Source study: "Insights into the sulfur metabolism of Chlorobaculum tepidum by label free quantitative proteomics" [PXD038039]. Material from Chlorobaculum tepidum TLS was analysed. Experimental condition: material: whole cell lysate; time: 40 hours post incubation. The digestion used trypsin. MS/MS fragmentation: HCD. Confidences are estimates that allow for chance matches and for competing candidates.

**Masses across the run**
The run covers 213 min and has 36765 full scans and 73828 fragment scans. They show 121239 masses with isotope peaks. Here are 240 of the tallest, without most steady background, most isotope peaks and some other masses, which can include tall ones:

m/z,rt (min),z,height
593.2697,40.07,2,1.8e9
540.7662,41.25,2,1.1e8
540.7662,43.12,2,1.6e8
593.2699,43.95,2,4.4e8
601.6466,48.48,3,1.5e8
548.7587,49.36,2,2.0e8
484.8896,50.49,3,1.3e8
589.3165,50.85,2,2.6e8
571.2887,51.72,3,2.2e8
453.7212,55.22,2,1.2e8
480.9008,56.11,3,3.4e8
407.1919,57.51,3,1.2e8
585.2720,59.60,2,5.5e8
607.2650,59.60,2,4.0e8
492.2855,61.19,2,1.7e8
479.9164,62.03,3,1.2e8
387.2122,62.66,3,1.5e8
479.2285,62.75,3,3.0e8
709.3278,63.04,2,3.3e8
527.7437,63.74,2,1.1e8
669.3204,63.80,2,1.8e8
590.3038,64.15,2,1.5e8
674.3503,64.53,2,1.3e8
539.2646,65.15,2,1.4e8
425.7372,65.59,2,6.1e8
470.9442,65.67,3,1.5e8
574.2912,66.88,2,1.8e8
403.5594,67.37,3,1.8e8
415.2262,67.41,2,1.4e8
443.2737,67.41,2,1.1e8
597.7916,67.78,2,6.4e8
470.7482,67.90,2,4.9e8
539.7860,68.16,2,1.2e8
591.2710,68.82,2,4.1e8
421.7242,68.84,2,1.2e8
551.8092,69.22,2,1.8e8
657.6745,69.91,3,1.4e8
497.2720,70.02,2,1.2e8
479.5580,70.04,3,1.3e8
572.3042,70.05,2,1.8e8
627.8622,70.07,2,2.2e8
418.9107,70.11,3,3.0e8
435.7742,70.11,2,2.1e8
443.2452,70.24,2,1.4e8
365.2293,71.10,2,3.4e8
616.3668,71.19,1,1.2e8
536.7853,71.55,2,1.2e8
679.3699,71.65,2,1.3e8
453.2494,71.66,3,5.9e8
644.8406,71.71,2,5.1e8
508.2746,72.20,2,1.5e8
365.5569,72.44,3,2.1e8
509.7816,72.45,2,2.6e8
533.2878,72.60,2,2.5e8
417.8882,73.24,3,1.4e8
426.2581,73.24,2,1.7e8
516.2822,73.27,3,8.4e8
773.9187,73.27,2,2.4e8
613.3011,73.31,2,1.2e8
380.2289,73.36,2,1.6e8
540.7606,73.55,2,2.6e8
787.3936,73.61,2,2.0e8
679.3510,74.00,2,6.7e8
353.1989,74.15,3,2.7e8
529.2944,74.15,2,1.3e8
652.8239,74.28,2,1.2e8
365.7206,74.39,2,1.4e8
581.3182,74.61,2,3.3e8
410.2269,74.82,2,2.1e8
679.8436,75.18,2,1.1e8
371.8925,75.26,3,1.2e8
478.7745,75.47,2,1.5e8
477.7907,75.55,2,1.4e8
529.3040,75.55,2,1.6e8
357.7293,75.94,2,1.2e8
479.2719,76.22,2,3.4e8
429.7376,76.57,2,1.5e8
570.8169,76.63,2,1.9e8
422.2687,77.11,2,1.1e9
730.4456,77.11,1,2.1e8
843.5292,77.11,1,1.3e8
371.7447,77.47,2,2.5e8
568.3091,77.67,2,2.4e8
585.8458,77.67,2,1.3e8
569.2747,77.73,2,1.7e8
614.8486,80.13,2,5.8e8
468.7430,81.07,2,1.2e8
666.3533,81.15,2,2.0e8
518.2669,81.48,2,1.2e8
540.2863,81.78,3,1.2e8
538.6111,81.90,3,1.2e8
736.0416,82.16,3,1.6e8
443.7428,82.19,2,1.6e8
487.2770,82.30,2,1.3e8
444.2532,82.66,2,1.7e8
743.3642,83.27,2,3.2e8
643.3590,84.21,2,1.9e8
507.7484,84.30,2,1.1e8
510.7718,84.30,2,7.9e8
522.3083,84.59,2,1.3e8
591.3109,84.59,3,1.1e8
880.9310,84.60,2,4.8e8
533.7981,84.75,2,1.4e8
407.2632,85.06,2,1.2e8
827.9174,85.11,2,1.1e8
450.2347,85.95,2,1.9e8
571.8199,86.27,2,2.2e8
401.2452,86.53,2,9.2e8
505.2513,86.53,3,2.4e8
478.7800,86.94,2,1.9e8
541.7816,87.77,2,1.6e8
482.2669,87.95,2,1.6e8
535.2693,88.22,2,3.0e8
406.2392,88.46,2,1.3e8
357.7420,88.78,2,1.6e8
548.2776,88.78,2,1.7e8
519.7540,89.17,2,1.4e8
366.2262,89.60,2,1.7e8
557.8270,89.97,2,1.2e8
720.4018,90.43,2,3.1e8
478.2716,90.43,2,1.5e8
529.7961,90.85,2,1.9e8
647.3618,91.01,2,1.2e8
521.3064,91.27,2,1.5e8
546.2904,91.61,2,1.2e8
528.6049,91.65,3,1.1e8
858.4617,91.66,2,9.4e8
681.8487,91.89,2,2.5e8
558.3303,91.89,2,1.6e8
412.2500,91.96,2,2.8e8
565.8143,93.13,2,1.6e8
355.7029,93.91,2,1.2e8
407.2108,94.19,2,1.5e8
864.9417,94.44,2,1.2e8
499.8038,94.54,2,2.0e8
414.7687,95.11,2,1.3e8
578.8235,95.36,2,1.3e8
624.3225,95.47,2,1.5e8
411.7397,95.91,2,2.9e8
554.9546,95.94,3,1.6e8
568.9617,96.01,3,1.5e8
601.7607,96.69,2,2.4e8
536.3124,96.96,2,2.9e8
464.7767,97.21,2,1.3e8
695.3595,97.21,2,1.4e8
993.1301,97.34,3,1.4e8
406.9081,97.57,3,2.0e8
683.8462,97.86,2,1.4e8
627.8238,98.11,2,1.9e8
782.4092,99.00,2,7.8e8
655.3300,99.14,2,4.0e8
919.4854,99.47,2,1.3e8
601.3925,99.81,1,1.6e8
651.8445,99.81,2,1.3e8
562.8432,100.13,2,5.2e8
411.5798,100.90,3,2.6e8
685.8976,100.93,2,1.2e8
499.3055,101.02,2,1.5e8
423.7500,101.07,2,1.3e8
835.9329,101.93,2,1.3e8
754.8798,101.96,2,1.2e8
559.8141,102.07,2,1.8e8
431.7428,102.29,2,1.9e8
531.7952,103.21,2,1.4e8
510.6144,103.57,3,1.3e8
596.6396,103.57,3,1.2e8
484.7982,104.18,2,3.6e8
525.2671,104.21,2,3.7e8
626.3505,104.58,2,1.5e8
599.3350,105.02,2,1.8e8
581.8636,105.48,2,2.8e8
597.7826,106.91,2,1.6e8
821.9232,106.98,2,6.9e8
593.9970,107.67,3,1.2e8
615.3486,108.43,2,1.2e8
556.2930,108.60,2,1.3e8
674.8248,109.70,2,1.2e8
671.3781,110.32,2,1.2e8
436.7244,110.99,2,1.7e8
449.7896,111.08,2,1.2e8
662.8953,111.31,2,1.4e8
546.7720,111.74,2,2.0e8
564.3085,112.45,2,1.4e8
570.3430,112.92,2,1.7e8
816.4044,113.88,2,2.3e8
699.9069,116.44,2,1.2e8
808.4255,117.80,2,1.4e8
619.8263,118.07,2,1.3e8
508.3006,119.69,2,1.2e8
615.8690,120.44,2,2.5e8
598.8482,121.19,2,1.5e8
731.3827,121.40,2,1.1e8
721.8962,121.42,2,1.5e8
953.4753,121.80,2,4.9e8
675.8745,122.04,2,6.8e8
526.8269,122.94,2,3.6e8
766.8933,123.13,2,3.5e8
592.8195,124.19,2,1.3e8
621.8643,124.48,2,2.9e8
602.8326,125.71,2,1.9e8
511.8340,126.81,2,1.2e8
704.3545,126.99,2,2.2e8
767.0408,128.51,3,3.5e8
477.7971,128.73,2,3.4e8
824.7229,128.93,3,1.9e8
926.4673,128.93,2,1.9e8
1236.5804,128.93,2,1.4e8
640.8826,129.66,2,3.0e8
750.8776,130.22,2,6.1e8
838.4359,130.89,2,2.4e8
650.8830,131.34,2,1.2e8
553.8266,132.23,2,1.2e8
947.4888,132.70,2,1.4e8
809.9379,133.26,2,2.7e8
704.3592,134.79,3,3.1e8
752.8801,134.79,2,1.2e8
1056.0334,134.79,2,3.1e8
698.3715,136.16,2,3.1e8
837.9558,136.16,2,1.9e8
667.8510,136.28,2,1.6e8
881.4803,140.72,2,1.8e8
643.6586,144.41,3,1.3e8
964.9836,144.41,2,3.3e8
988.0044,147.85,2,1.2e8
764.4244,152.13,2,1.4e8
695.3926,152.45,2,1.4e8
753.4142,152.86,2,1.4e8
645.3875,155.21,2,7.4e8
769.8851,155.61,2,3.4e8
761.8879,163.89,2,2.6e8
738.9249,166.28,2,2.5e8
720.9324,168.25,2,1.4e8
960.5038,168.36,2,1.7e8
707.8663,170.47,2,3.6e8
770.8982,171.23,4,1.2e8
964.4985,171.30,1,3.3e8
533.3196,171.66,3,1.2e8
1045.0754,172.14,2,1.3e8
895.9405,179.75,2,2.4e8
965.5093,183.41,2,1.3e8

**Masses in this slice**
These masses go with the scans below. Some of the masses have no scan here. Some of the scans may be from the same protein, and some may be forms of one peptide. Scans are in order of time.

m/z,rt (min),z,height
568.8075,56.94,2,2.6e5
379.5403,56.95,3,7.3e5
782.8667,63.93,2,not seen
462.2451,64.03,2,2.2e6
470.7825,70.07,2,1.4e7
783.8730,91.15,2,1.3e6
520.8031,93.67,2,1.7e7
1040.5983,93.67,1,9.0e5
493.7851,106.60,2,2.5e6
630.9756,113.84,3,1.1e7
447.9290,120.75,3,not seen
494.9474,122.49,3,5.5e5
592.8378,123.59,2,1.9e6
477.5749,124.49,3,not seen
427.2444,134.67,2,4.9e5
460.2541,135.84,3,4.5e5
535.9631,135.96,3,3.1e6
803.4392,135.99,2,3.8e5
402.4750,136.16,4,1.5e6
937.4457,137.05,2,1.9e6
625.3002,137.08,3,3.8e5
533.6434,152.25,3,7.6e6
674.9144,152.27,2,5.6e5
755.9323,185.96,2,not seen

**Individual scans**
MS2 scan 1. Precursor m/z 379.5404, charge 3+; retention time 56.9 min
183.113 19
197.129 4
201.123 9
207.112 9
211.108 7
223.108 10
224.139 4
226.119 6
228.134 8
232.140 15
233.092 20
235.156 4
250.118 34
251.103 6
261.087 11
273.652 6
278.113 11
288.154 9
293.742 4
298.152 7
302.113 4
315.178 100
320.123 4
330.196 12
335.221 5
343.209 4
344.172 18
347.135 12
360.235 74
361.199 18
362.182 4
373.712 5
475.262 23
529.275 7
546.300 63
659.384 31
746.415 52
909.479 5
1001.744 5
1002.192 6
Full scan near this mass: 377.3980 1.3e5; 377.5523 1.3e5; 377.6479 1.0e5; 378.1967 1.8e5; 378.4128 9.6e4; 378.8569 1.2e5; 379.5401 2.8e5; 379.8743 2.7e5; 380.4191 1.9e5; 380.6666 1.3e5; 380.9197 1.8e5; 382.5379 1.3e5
Assignments:
y2 +GR	232.140
y3 +K	360.235
y4 +D	475.262
y5 +A	546.300
y5^2+	273.652
y6 +I	659.384
y6^2+	330.196
y7 +S	746.415
y7^2+	373.712
y8 +Y	909.479
b2 +LN	228.134
y3-NH3	343.209
y5-NH3	529.275
b2-NH3	211.108
internal SI-H2O	183.113
internal SI	201.123
internal YS-CO	223.108
internal YS-H2O	233.092
internal NY-CO	250.118
internal YS	251.103
internal NY	278.113
Candidates, best first:
- LNYSIADKGR (secure, 99%)

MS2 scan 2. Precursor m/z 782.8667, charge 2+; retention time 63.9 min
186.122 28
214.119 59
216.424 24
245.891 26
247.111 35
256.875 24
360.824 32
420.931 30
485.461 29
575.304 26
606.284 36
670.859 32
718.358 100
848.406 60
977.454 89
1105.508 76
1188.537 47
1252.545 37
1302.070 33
Assignments:
y6	606.284
y8 +EL	848.406
y9 +E	977.454
y10 +Q	1105.508
y11 +M[Oxidation]	1252.545
b2 +VN	214.119
a2	186.122
internal VM[Oxidation]	247.111
Candidates, best first:
- VNVM[Oxidation]QEELSAGESR (probable, 90%)

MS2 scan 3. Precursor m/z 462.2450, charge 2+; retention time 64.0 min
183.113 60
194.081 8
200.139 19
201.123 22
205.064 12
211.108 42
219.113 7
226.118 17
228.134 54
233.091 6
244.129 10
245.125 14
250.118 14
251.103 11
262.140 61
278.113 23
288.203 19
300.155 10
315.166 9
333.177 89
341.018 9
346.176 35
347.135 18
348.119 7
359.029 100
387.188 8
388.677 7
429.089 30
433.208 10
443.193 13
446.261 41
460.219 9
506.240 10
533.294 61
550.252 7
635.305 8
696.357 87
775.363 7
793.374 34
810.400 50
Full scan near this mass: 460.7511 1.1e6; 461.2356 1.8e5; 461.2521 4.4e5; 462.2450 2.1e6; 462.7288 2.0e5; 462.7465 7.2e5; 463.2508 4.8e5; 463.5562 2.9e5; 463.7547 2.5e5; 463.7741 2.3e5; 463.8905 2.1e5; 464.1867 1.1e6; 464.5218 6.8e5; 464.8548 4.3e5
Compared with scan 1, the neutral mass is about 213.12 Da lighter. Shared peaks include that scan's b2. Moved by the same mass: that scan's y4 to 262.140 (y2 here), y5 to 333.177 (y3 here), y6 to 446.261 (y4 here), y7 to 533.294 (y5 here), y8 to 696.357 (y6 here).
Assignments:
y2 +DK	262.140
y3 +A	333.177
y4 +I	446.261
y5 +S	533.294
y6 +Y	696.357
y7 +N	810.400
b2 +LN	228.134
y2-H2O	244.129
y3-H2O	315.166
y7-NH3	793.374
b2-NH3	211.108
b4-H2O	460.219
a2	200.139
internal SI-H2O	183.113
internal SI	201.123
internal YS-H2O	233.091
internal NY-CO	250.118
internal YS	251.103
internal NY	278.113
internal IAD	300.155
internal SIAD	387.188
Candidates, best first:
- LNYSIADK (secure, 99%)

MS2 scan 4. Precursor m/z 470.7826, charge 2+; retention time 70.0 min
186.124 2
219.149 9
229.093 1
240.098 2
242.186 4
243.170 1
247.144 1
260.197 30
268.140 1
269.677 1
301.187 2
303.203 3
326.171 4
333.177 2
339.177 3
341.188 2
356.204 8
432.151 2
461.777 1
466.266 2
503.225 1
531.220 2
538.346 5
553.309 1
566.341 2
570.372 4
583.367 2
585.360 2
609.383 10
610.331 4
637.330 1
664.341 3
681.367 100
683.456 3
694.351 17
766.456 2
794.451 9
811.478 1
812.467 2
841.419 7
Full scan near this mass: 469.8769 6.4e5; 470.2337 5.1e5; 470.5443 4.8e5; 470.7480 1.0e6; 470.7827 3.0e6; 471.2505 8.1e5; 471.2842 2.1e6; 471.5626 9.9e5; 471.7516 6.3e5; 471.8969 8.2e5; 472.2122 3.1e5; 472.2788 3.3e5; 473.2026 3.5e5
Assignments:
b7	766.456
precursor-H2O^2+	461.777
Candidates, best first:
- NLPEKAIR (uncertain, 60%)
Apparently also in the isolation window: VFGGNYGVK/2 at m/z 470.75, with b2 247.144, y3 303.203, y4 466.266, y6 637.330, y7 694.351, y8 841.419

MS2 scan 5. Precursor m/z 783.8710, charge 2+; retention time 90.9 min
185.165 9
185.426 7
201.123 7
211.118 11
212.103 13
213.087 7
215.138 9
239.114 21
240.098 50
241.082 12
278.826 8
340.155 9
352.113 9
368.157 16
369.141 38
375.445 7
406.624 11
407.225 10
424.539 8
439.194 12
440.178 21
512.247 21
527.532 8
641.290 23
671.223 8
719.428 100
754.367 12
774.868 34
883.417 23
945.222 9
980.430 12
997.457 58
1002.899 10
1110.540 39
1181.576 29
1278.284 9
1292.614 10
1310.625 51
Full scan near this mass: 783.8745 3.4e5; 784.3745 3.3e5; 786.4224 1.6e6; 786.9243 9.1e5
Assignments:
y4	512.247
y5 +E	641.290
y6 +L	754.367
y7 +E	883.417
y8 +N	997.457
y9 +L	1110.540
y10 +A	1181.576
y11 +E	1310.625
y8-NH3	980.430
y11-H2O	1292.614
b2-H2O	239.114
b2-NH3	240.098
b3-H2O	368.157
b3-NH3	369.141
b4-H2O	439.194
b4-NH3	440.178
precursor-H2O^2+	774.868
Candidates, best first:
- QQEALNELESSYR (secure, 99%)

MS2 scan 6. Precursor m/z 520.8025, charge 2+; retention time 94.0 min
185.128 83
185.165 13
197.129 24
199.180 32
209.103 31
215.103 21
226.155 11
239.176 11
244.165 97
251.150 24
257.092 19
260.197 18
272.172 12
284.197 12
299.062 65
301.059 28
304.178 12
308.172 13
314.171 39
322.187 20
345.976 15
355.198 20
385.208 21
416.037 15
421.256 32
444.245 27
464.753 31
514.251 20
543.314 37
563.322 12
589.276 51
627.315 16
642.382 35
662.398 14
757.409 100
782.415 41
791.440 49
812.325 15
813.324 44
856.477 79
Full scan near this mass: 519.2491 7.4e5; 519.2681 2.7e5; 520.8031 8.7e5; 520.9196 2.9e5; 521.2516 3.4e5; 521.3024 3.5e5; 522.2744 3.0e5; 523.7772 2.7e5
Assignments:
y2 +PK	244.165
y4 +AE	444.245
y5 +V	543.314
y6 +V	642.382
y7 +D	757.409
y8 +V	856.477
b2 +AL	185.128
b3 +V	284.197
y2-H2O	226.155
y3-H2O	355.198
internal VDV	314.171
internal DVVA	385.208
Candidates, best first:
- ALVDVVAEPK (secure, 99%)

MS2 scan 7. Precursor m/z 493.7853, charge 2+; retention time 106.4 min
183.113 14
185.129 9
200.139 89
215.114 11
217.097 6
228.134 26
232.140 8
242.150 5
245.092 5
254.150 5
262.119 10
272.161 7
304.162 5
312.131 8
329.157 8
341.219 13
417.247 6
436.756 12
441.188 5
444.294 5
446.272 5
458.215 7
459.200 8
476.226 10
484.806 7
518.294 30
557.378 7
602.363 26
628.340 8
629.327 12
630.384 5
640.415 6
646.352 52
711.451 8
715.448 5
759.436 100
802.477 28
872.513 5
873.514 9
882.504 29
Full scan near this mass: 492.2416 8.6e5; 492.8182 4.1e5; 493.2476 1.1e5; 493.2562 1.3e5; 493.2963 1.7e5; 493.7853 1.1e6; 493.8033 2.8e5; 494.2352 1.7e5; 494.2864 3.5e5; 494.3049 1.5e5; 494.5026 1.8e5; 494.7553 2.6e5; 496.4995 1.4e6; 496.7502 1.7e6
Assignments:
y2 +ER	304.162
y3 +I	417.247
y4 +T	518.294
y5 +Q	646.352
y6 +L	759.436
y7 +L	872.513
b2 +NL	228.134
b3 +L	341.219
y5-H2O	628.340
y5-NH3	629.327
a2	200.139
internal LQ	242.150
Candidates, best first:
- NLLQTIER (secure, 99%)

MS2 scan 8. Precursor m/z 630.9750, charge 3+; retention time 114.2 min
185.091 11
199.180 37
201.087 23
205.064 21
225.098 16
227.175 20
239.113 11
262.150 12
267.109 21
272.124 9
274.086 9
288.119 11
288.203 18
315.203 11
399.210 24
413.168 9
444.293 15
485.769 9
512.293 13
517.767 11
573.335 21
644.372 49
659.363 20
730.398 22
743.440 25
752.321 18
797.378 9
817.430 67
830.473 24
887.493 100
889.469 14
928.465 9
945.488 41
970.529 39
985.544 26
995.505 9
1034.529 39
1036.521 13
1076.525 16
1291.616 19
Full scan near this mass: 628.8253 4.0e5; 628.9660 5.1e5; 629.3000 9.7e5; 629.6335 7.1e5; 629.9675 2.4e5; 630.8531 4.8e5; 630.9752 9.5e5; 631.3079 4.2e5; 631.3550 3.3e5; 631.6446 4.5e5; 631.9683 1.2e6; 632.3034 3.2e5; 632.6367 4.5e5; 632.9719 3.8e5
Assignments:
y2 +SR	262.150
y3 +H	399.210
y4 +L	512.293
y5 +F	659.363
y6 +A	730.398
y7 +S	817.430
y8 +Q	945.488
y9 +M	1076.525
y12 +GSA	1291.616
y8-NH3	928.465
b4-NH3	413.168
b9-H2O	797.378
internal AEA	272.124
Candidates, best first:
- QTAEAVGSAMQSAFLHSR (secure, 99%)

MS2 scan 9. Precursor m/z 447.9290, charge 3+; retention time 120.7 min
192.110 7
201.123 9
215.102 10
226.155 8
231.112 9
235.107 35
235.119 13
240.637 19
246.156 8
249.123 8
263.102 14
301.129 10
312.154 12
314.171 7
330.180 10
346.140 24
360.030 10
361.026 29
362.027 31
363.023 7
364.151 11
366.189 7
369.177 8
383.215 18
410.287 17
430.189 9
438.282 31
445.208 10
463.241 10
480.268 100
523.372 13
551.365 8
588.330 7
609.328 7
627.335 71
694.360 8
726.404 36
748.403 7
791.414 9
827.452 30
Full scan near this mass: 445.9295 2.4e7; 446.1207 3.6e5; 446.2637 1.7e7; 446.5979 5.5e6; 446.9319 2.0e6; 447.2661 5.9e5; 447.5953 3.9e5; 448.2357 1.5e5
Assignments:
b4	438.282
b5 +I	551.365
a4	410.287
a5	523.372
Candidates, best first:
- RAPLIPGFNEVK picked at isotope +1 (uncertain, 40%)

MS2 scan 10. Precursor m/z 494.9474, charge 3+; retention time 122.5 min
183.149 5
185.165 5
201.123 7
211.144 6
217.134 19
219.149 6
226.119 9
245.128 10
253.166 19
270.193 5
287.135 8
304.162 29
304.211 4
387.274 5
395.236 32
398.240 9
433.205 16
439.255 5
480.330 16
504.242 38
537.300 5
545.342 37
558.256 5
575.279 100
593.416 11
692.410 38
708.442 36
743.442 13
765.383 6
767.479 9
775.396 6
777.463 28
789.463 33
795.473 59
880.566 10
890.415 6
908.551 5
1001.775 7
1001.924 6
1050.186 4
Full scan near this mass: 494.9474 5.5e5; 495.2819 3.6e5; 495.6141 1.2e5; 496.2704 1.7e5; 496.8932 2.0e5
Assignments:
y2 +ER	304.162
y3 +E	433.205
y4 +A	504.242
y5 +A	575.279
y7 +SI	775.396
y8 +D	890.415
b2 +LR	270.193
b4 +PL	480.330
b5 +L	593.416
b6 +D	708.442
b7 +S	795.473
b7^2+	398.240
b8 +I	908.551
y2-NH3	287.135
y5-NH3	558.256
b2-NH3	253.166
b7-H2O	777.463
a7	767.479
a8	880.566
internal PL-CO	183.149
internal SI	201.123
internal PL	211.144
internal PLLD	439.255
Candidates, best first:
- LRPLLDSIAAEER (secure, 99%)

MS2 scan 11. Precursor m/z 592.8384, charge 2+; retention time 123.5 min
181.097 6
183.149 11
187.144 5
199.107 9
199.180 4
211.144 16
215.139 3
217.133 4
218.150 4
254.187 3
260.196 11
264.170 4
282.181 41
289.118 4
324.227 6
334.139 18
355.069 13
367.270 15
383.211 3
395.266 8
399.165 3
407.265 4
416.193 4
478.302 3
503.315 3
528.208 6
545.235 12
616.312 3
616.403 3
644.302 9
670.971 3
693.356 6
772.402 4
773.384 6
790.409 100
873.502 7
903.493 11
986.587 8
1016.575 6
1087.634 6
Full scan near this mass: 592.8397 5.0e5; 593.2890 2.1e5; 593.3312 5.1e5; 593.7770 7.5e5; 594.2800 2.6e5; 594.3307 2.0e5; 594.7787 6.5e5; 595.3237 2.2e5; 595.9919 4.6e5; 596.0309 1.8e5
Assignments:
y6	693.356
y7 +P	790.409
y8 +I	903.493
y9 +L	1016.575
b3 +APL	282.181
b4 +I	395.266
y7-H2O	772.402
y7-NH3	773.384
b3-H2O	264.170
a3	254.187
a4	367.270
internal PL-CO	183.149
internal PL	211.144
internal PLI	324.227
internal PGFN	416.193
internal PLIPG	478.302
internal PGFNE	545.235
internal PGFNEV	644.302
Candidates, best first:
- APLIPGFNEVK (probable, 90%)

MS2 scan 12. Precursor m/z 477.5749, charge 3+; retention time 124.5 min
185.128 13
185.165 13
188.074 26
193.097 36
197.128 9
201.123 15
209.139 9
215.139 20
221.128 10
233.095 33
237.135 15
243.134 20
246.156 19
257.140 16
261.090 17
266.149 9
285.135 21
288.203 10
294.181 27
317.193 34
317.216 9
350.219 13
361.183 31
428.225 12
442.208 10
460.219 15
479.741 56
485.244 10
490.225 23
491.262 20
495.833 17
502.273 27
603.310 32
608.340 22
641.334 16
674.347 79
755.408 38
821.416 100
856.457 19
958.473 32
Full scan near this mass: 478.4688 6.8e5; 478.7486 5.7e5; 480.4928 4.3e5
Assignments:
y3 +GER	361.183
y4 +E	490.225
y5 +I	603.310
y6 +A	674.347
y7 +F	821.416
y8 +H	958.473
y8^2+	479.741
b2 +ME	261.090
y11-H2O^2+	641.334
a2	233.095
internal AI	185.128
internal VH-CO	209.139
internal EL-CO	215.139
internal VH	237.135
internal EL	243.134
internal HF-CO	257.140
internal HF	285.135
internal LVH	350.219
Candidates, best first:
- MELVHFAIEGER (secure, 99%)

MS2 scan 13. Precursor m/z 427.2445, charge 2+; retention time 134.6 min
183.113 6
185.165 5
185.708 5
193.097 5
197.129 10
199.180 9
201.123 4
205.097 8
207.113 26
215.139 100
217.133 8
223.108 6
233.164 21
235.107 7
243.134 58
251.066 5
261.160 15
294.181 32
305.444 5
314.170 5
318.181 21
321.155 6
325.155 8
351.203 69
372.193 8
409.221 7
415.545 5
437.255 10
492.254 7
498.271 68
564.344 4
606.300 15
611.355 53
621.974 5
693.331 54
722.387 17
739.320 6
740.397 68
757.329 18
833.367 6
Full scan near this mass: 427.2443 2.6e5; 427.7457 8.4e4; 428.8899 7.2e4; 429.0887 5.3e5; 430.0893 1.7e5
Assignments:
y2 +FK	294.181
y3 +G	351.203
y4 +F	498.271
y5 +L	611.355
y6 +E	740.397
b2 +IE	243.134
y6-H2O	722.387
a2	215.139
internal FG	205.097
internal LF-CO	233.164
internal LF	261.160
internal LFG	318.181
Candidates, best first:
- IELFGFK (secure, 99%)

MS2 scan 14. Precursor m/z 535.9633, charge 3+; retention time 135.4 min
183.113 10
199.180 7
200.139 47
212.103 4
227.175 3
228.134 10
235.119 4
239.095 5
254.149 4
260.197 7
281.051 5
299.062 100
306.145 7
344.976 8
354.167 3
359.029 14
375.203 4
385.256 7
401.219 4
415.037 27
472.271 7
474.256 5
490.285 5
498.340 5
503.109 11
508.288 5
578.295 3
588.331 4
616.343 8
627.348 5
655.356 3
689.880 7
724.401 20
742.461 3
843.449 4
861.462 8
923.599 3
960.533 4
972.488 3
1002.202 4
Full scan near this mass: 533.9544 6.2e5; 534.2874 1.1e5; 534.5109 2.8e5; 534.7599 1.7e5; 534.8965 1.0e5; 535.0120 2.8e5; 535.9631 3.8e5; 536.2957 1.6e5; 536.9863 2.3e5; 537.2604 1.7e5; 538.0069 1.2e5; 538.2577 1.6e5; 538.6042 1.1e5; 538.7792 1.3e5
Assignments:
y2 +LK	260.197
y4 +TE	490.285
y5 +H	627.348
y6 +P	724.401
y7 +H	861.462
y8 +V	960.533
y11^2+ +GTL	616.343
y12^2+ +F	689.880
b2 +NL	228.134
b3 +F	375.203
y7-H2O	843.449
a2	200.139
internal FGT	306.145
internal PHTEL	578.295
Candidates, best first:
- NLFGTLVHPHTELK (secure, 99%)

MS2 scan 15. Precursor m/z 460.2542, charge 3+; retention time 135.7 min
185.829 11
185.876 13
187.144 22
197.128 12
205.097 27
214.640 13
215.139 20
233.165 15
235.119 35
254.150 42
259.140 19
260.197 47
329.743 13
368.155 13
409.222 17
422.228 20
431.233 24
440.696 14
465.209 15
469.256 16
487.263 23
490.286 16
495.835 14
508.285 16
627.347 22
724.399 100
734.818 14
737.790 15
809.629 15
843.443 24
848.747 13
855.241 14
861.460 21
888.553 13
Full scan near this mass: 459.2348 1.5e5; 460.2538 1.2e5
Relative to scan 14, the neutral mass is about 227.13 Da lighter. Recurring here: scan 14's y2, y4, y5, y6 and y7.
Assignments:
y2 +LK	260.197
y4 +TE	490.286
y5 +H	627.347
y6 +P	724.399
y7 +H	861.460
y7^2+	431.233
b2 +FG	205.097
y7-H2O	843.443
y7-H2O^2+	422.228
internal TL-CO	187.144
internal TL-H2O	197.128
internal TL	215.139
internal HP	235.119
internal HTE	368.155
internal PHTE	465.209
Candidates, best first:
- FGTLVHPHTELK (secure, 99%)

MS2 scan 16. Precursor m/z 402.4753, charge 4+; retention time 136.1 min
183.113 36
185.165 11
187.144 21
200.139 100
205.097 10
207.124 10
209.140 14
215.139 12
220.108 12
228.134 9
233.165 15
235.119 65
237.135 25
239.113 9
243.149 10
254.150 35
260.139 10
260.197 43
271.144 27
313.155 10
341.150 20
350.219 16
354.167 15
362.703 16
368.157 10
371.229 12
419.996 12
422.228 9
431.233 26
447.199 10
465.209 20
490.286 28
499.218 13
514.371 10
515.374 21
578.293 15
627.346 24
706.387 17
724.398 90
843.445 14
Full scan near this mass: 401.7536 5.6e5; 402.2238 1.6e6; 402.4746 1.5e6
Assignments:
y2 +LK	260.197
y4 +TE	490.286
y5 +H	627.346
y6 +P	724.398
y6^2+	362.703
y7^2+ +H	431.233
b2 +NL	228.134
y3-H2O	371.229
y4-NH3^2+	237.135
y6-H2O	706.387
y7-H2O	843.445
y7-H2O^2+	422.228
a2	200.139
internal TL-CO	187.144
internal FG	205.097
internal HP-CO	207.124
internal TL	215.139
internal HP	235.119
internal HT	239.113
internal LVH	350.219
internal HTE	368.157
internal PHTE	465.209
internal PHTEL	578.293
Candidates, best first:
- NLFGTLVHPHTELK picked at isotope +1 (probable, 90%)

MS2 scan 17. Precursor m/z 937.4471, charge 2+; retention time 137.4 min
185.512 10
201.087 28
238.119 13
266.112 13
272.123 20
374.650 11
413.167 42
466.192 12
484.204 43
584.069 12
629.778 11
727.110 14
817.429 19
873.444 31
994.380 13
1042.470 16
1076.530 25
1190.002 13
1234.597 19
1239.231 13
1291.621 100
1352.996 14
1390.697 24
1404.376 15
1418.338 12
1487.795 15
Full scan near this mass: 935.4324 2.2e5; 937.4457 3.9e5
Against scan 8, this peptide measures about 17.02 Da lighter. Recurring here: scan 8's y7, y9 and y12.
Assignments:
y7	817.429
y9 +MQ	1076.530
y11 +SA	1234.597
y12 +G	1291.621
y13 +V	1390.697
b4	413.167
b5 +A	484.204
b3-H2O	266.112
b5-H2O	466.192
internal AE	201.087
internal AEA	272.123
Candidates, best first:
- [Gln->pyro-Glu]-QTAEAVGSAMQSAFLHSR (probable, 90%)

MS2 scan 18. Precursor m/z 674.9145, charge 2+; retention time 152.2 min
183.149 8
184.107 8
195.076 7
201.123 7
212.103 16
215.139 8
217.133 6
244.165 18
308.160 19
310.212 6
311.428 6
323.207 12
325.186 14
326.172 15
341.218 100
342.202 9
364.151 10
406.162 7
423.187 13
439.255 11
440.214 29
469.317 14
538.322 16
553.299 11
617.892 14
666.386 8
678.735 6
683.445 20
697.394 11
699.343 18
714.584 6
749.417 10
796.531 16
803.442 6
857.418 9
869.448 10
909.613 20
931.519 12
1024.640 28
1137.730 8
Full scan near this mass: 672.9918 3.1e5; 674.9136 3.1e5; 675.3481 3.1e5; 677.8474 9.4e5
Assignments:
y2 +PK	244.165
y3 +P	341.218
y4 +K	469.317
y6 +TI	683.445
y7 +I	796.531
y8 +L	909.613
y9 +D	1024.640
y10 +L	1137.730
y11^2+ +P	617.892
b2 +NP	212.103
b3 +L	325.186
b4 +D	440.214
b5 +L	553.299
b6 +I	666.386
y3-H2O	323.207
b2-NH3	195.076
b3-NH3	308.160
b4-NH3	423.187
b7-H2O	749.417
a2	184.107
internal IT	215.139
internal PLD	326.172
internal LDL	342.202
internal PLDL	439.255
Candidates, best first:
- NPLDLITIKPPK (secure, 99%)

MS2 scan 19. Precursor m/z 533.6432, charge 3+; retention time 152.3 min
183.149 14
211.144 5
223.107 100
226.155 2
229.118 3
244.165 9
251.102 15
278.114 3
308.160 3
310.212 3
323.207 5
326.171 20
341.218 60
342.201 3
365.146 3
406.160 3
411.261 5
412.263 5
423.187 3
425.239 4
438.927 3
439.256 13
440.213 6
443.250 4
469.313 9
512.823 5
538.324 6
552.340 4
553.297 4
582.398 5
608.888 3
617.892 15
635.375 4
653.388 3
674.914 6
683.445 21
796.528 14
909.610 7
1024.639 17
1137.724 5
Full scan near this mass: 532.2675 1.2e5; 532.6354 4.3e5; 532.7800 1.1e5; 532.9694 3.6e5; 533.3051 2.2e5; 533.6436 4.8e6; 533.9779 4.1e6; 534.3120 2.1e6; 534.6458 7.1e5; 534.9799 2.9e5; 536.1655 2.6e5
Against scan 18, the neutral mass is about 250.09 Da heavier. The two peak together, so the shorter may have broken off the longer in the ion source. Shared peaks include that scan's y3, y4, y6, y7, y8, y9, y10 and y11^2+.
Assignments:
y2 +PK	244.165
y3 +P	341.218
y4 +K	469.313
y5 +I	582.398
y6 +T	683.445
y7 +I	796.528
y8 +L	909.610
y9 +D	1024.639
y9^2+	512.823
y10 +L	1137.724
y11^2+ +P	617.892
y11^3+	412.263
y12^2+ +N	674.914
b2 +SY	251.102
b3 +N	365.146
y2-H2O	226.155
y3-H2O	323.207
y11-H2O^2+	608.888
a2	223.107
internal PL-CO	183.149
internal PL	211.144
internal LD	229.118
internal YN	278.114
internal PLD	326.171
internal LDL	342.201
internal PLDL	439.256
internal NPLD	440.213
internal DLIT	443.250
internal PLDLI	552.340
internal PLDLIT	653.388
Candidates, best first:
- SYNPLDLITIKPPK (secure, 99%)

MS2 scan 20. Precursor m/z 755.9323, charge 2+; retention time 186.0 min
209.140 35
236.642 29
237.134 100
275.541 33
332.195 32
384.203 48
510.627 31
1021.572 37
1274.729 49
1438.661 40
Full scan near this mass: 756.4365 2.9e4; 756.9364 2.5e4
Assignments:
y4	332.195
y12	1274.729
b2 +VH	237.134
b3 +F	384.203
a2	209.140
Candidates, best first:
- VHFLILDLIDGGAK (uncertain, 60%)

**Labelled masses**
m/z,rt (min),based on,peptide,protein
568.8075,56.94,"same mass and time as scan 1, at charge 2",LNYSIADKGR,smc
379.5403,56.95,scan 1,LNYSIADKGR,smc
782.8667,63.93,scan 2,VNVM[Oxidation]QEELSAGESR,smc
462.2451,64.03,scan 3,LNYSIADK,smc
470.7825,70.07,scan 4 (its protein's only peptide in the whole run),NLPEKAIR (uncertain),"GDT1 family protein (Q8KDF5), if the peptide is right (rests on one peptide)"
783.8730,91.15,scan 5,QQEALNELESSYR,smc
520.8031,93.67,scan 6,ALVDVVAEPK,thrB
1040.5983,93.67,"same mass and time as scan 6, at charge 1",ALVDVVAEPK,thrB
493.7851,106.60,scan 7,NLLQTIER,smc
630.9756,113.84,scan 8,QTAEAVGSAMQSAFLHSR,thrB
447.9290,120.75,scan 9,RAPLIPGFNEVK picked at isotope +1 (only a guess),"thrB, if the peptide is right"
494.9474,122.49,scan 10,LRPLLDSIAAEER,smc
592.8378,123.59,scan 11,APLIPGFNEVK,thrB
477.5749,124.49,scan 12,MELVHFAIEGER,thrB
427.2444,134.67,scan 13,IELFGFK,smc
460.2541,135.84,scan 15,FGTLVHPHTELK,thrB
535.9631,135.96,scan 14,NLFGTLVHPHTELK,thrB
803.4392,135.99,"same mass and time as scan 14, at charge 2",NLFGTLVHPHTELK,thrB
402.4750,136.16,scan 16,NLFGTLVHPHTELK picked at isotope +1,thrB
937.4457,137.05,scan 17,[Gln->pyro-Glu]-QTAEAVGSAMQSAFLHSR,thrB
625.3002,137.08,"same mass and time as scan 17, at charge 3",[Gln->pyro-Glu]-QTAEAVGSAMQSAFLHSR,thrB
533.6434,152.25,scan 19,SYNPLDLITIKPPK,thrB
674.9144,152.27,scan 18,NPLDLITIKPPK,thrB
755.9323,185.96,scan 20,VHFLILDLIDGGAK (uncertain),"smc, if the peptide is right"

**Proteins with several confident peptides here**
- Scans 1, 2, 3, 5, 7, 10 and 13: 7 peptides of Chromosome partition protein Smc (smc, Q8KBS6). These scans cover residues 6-12, 241-253, 313-330, 784-797 and 878-890 of its 1183 residues. Scan 20 may belong here too.
- Scans 6, 8, 11, 12, 14, 15, 16, 17, 18 and 19: 8 peptides of Homoserine kinase (thrB, Q8KAW7). These scans cover residues 130-141, 165-192, 234-243, 245-255 and 283-300 of its 324 residues. Scan 9 may belong here too.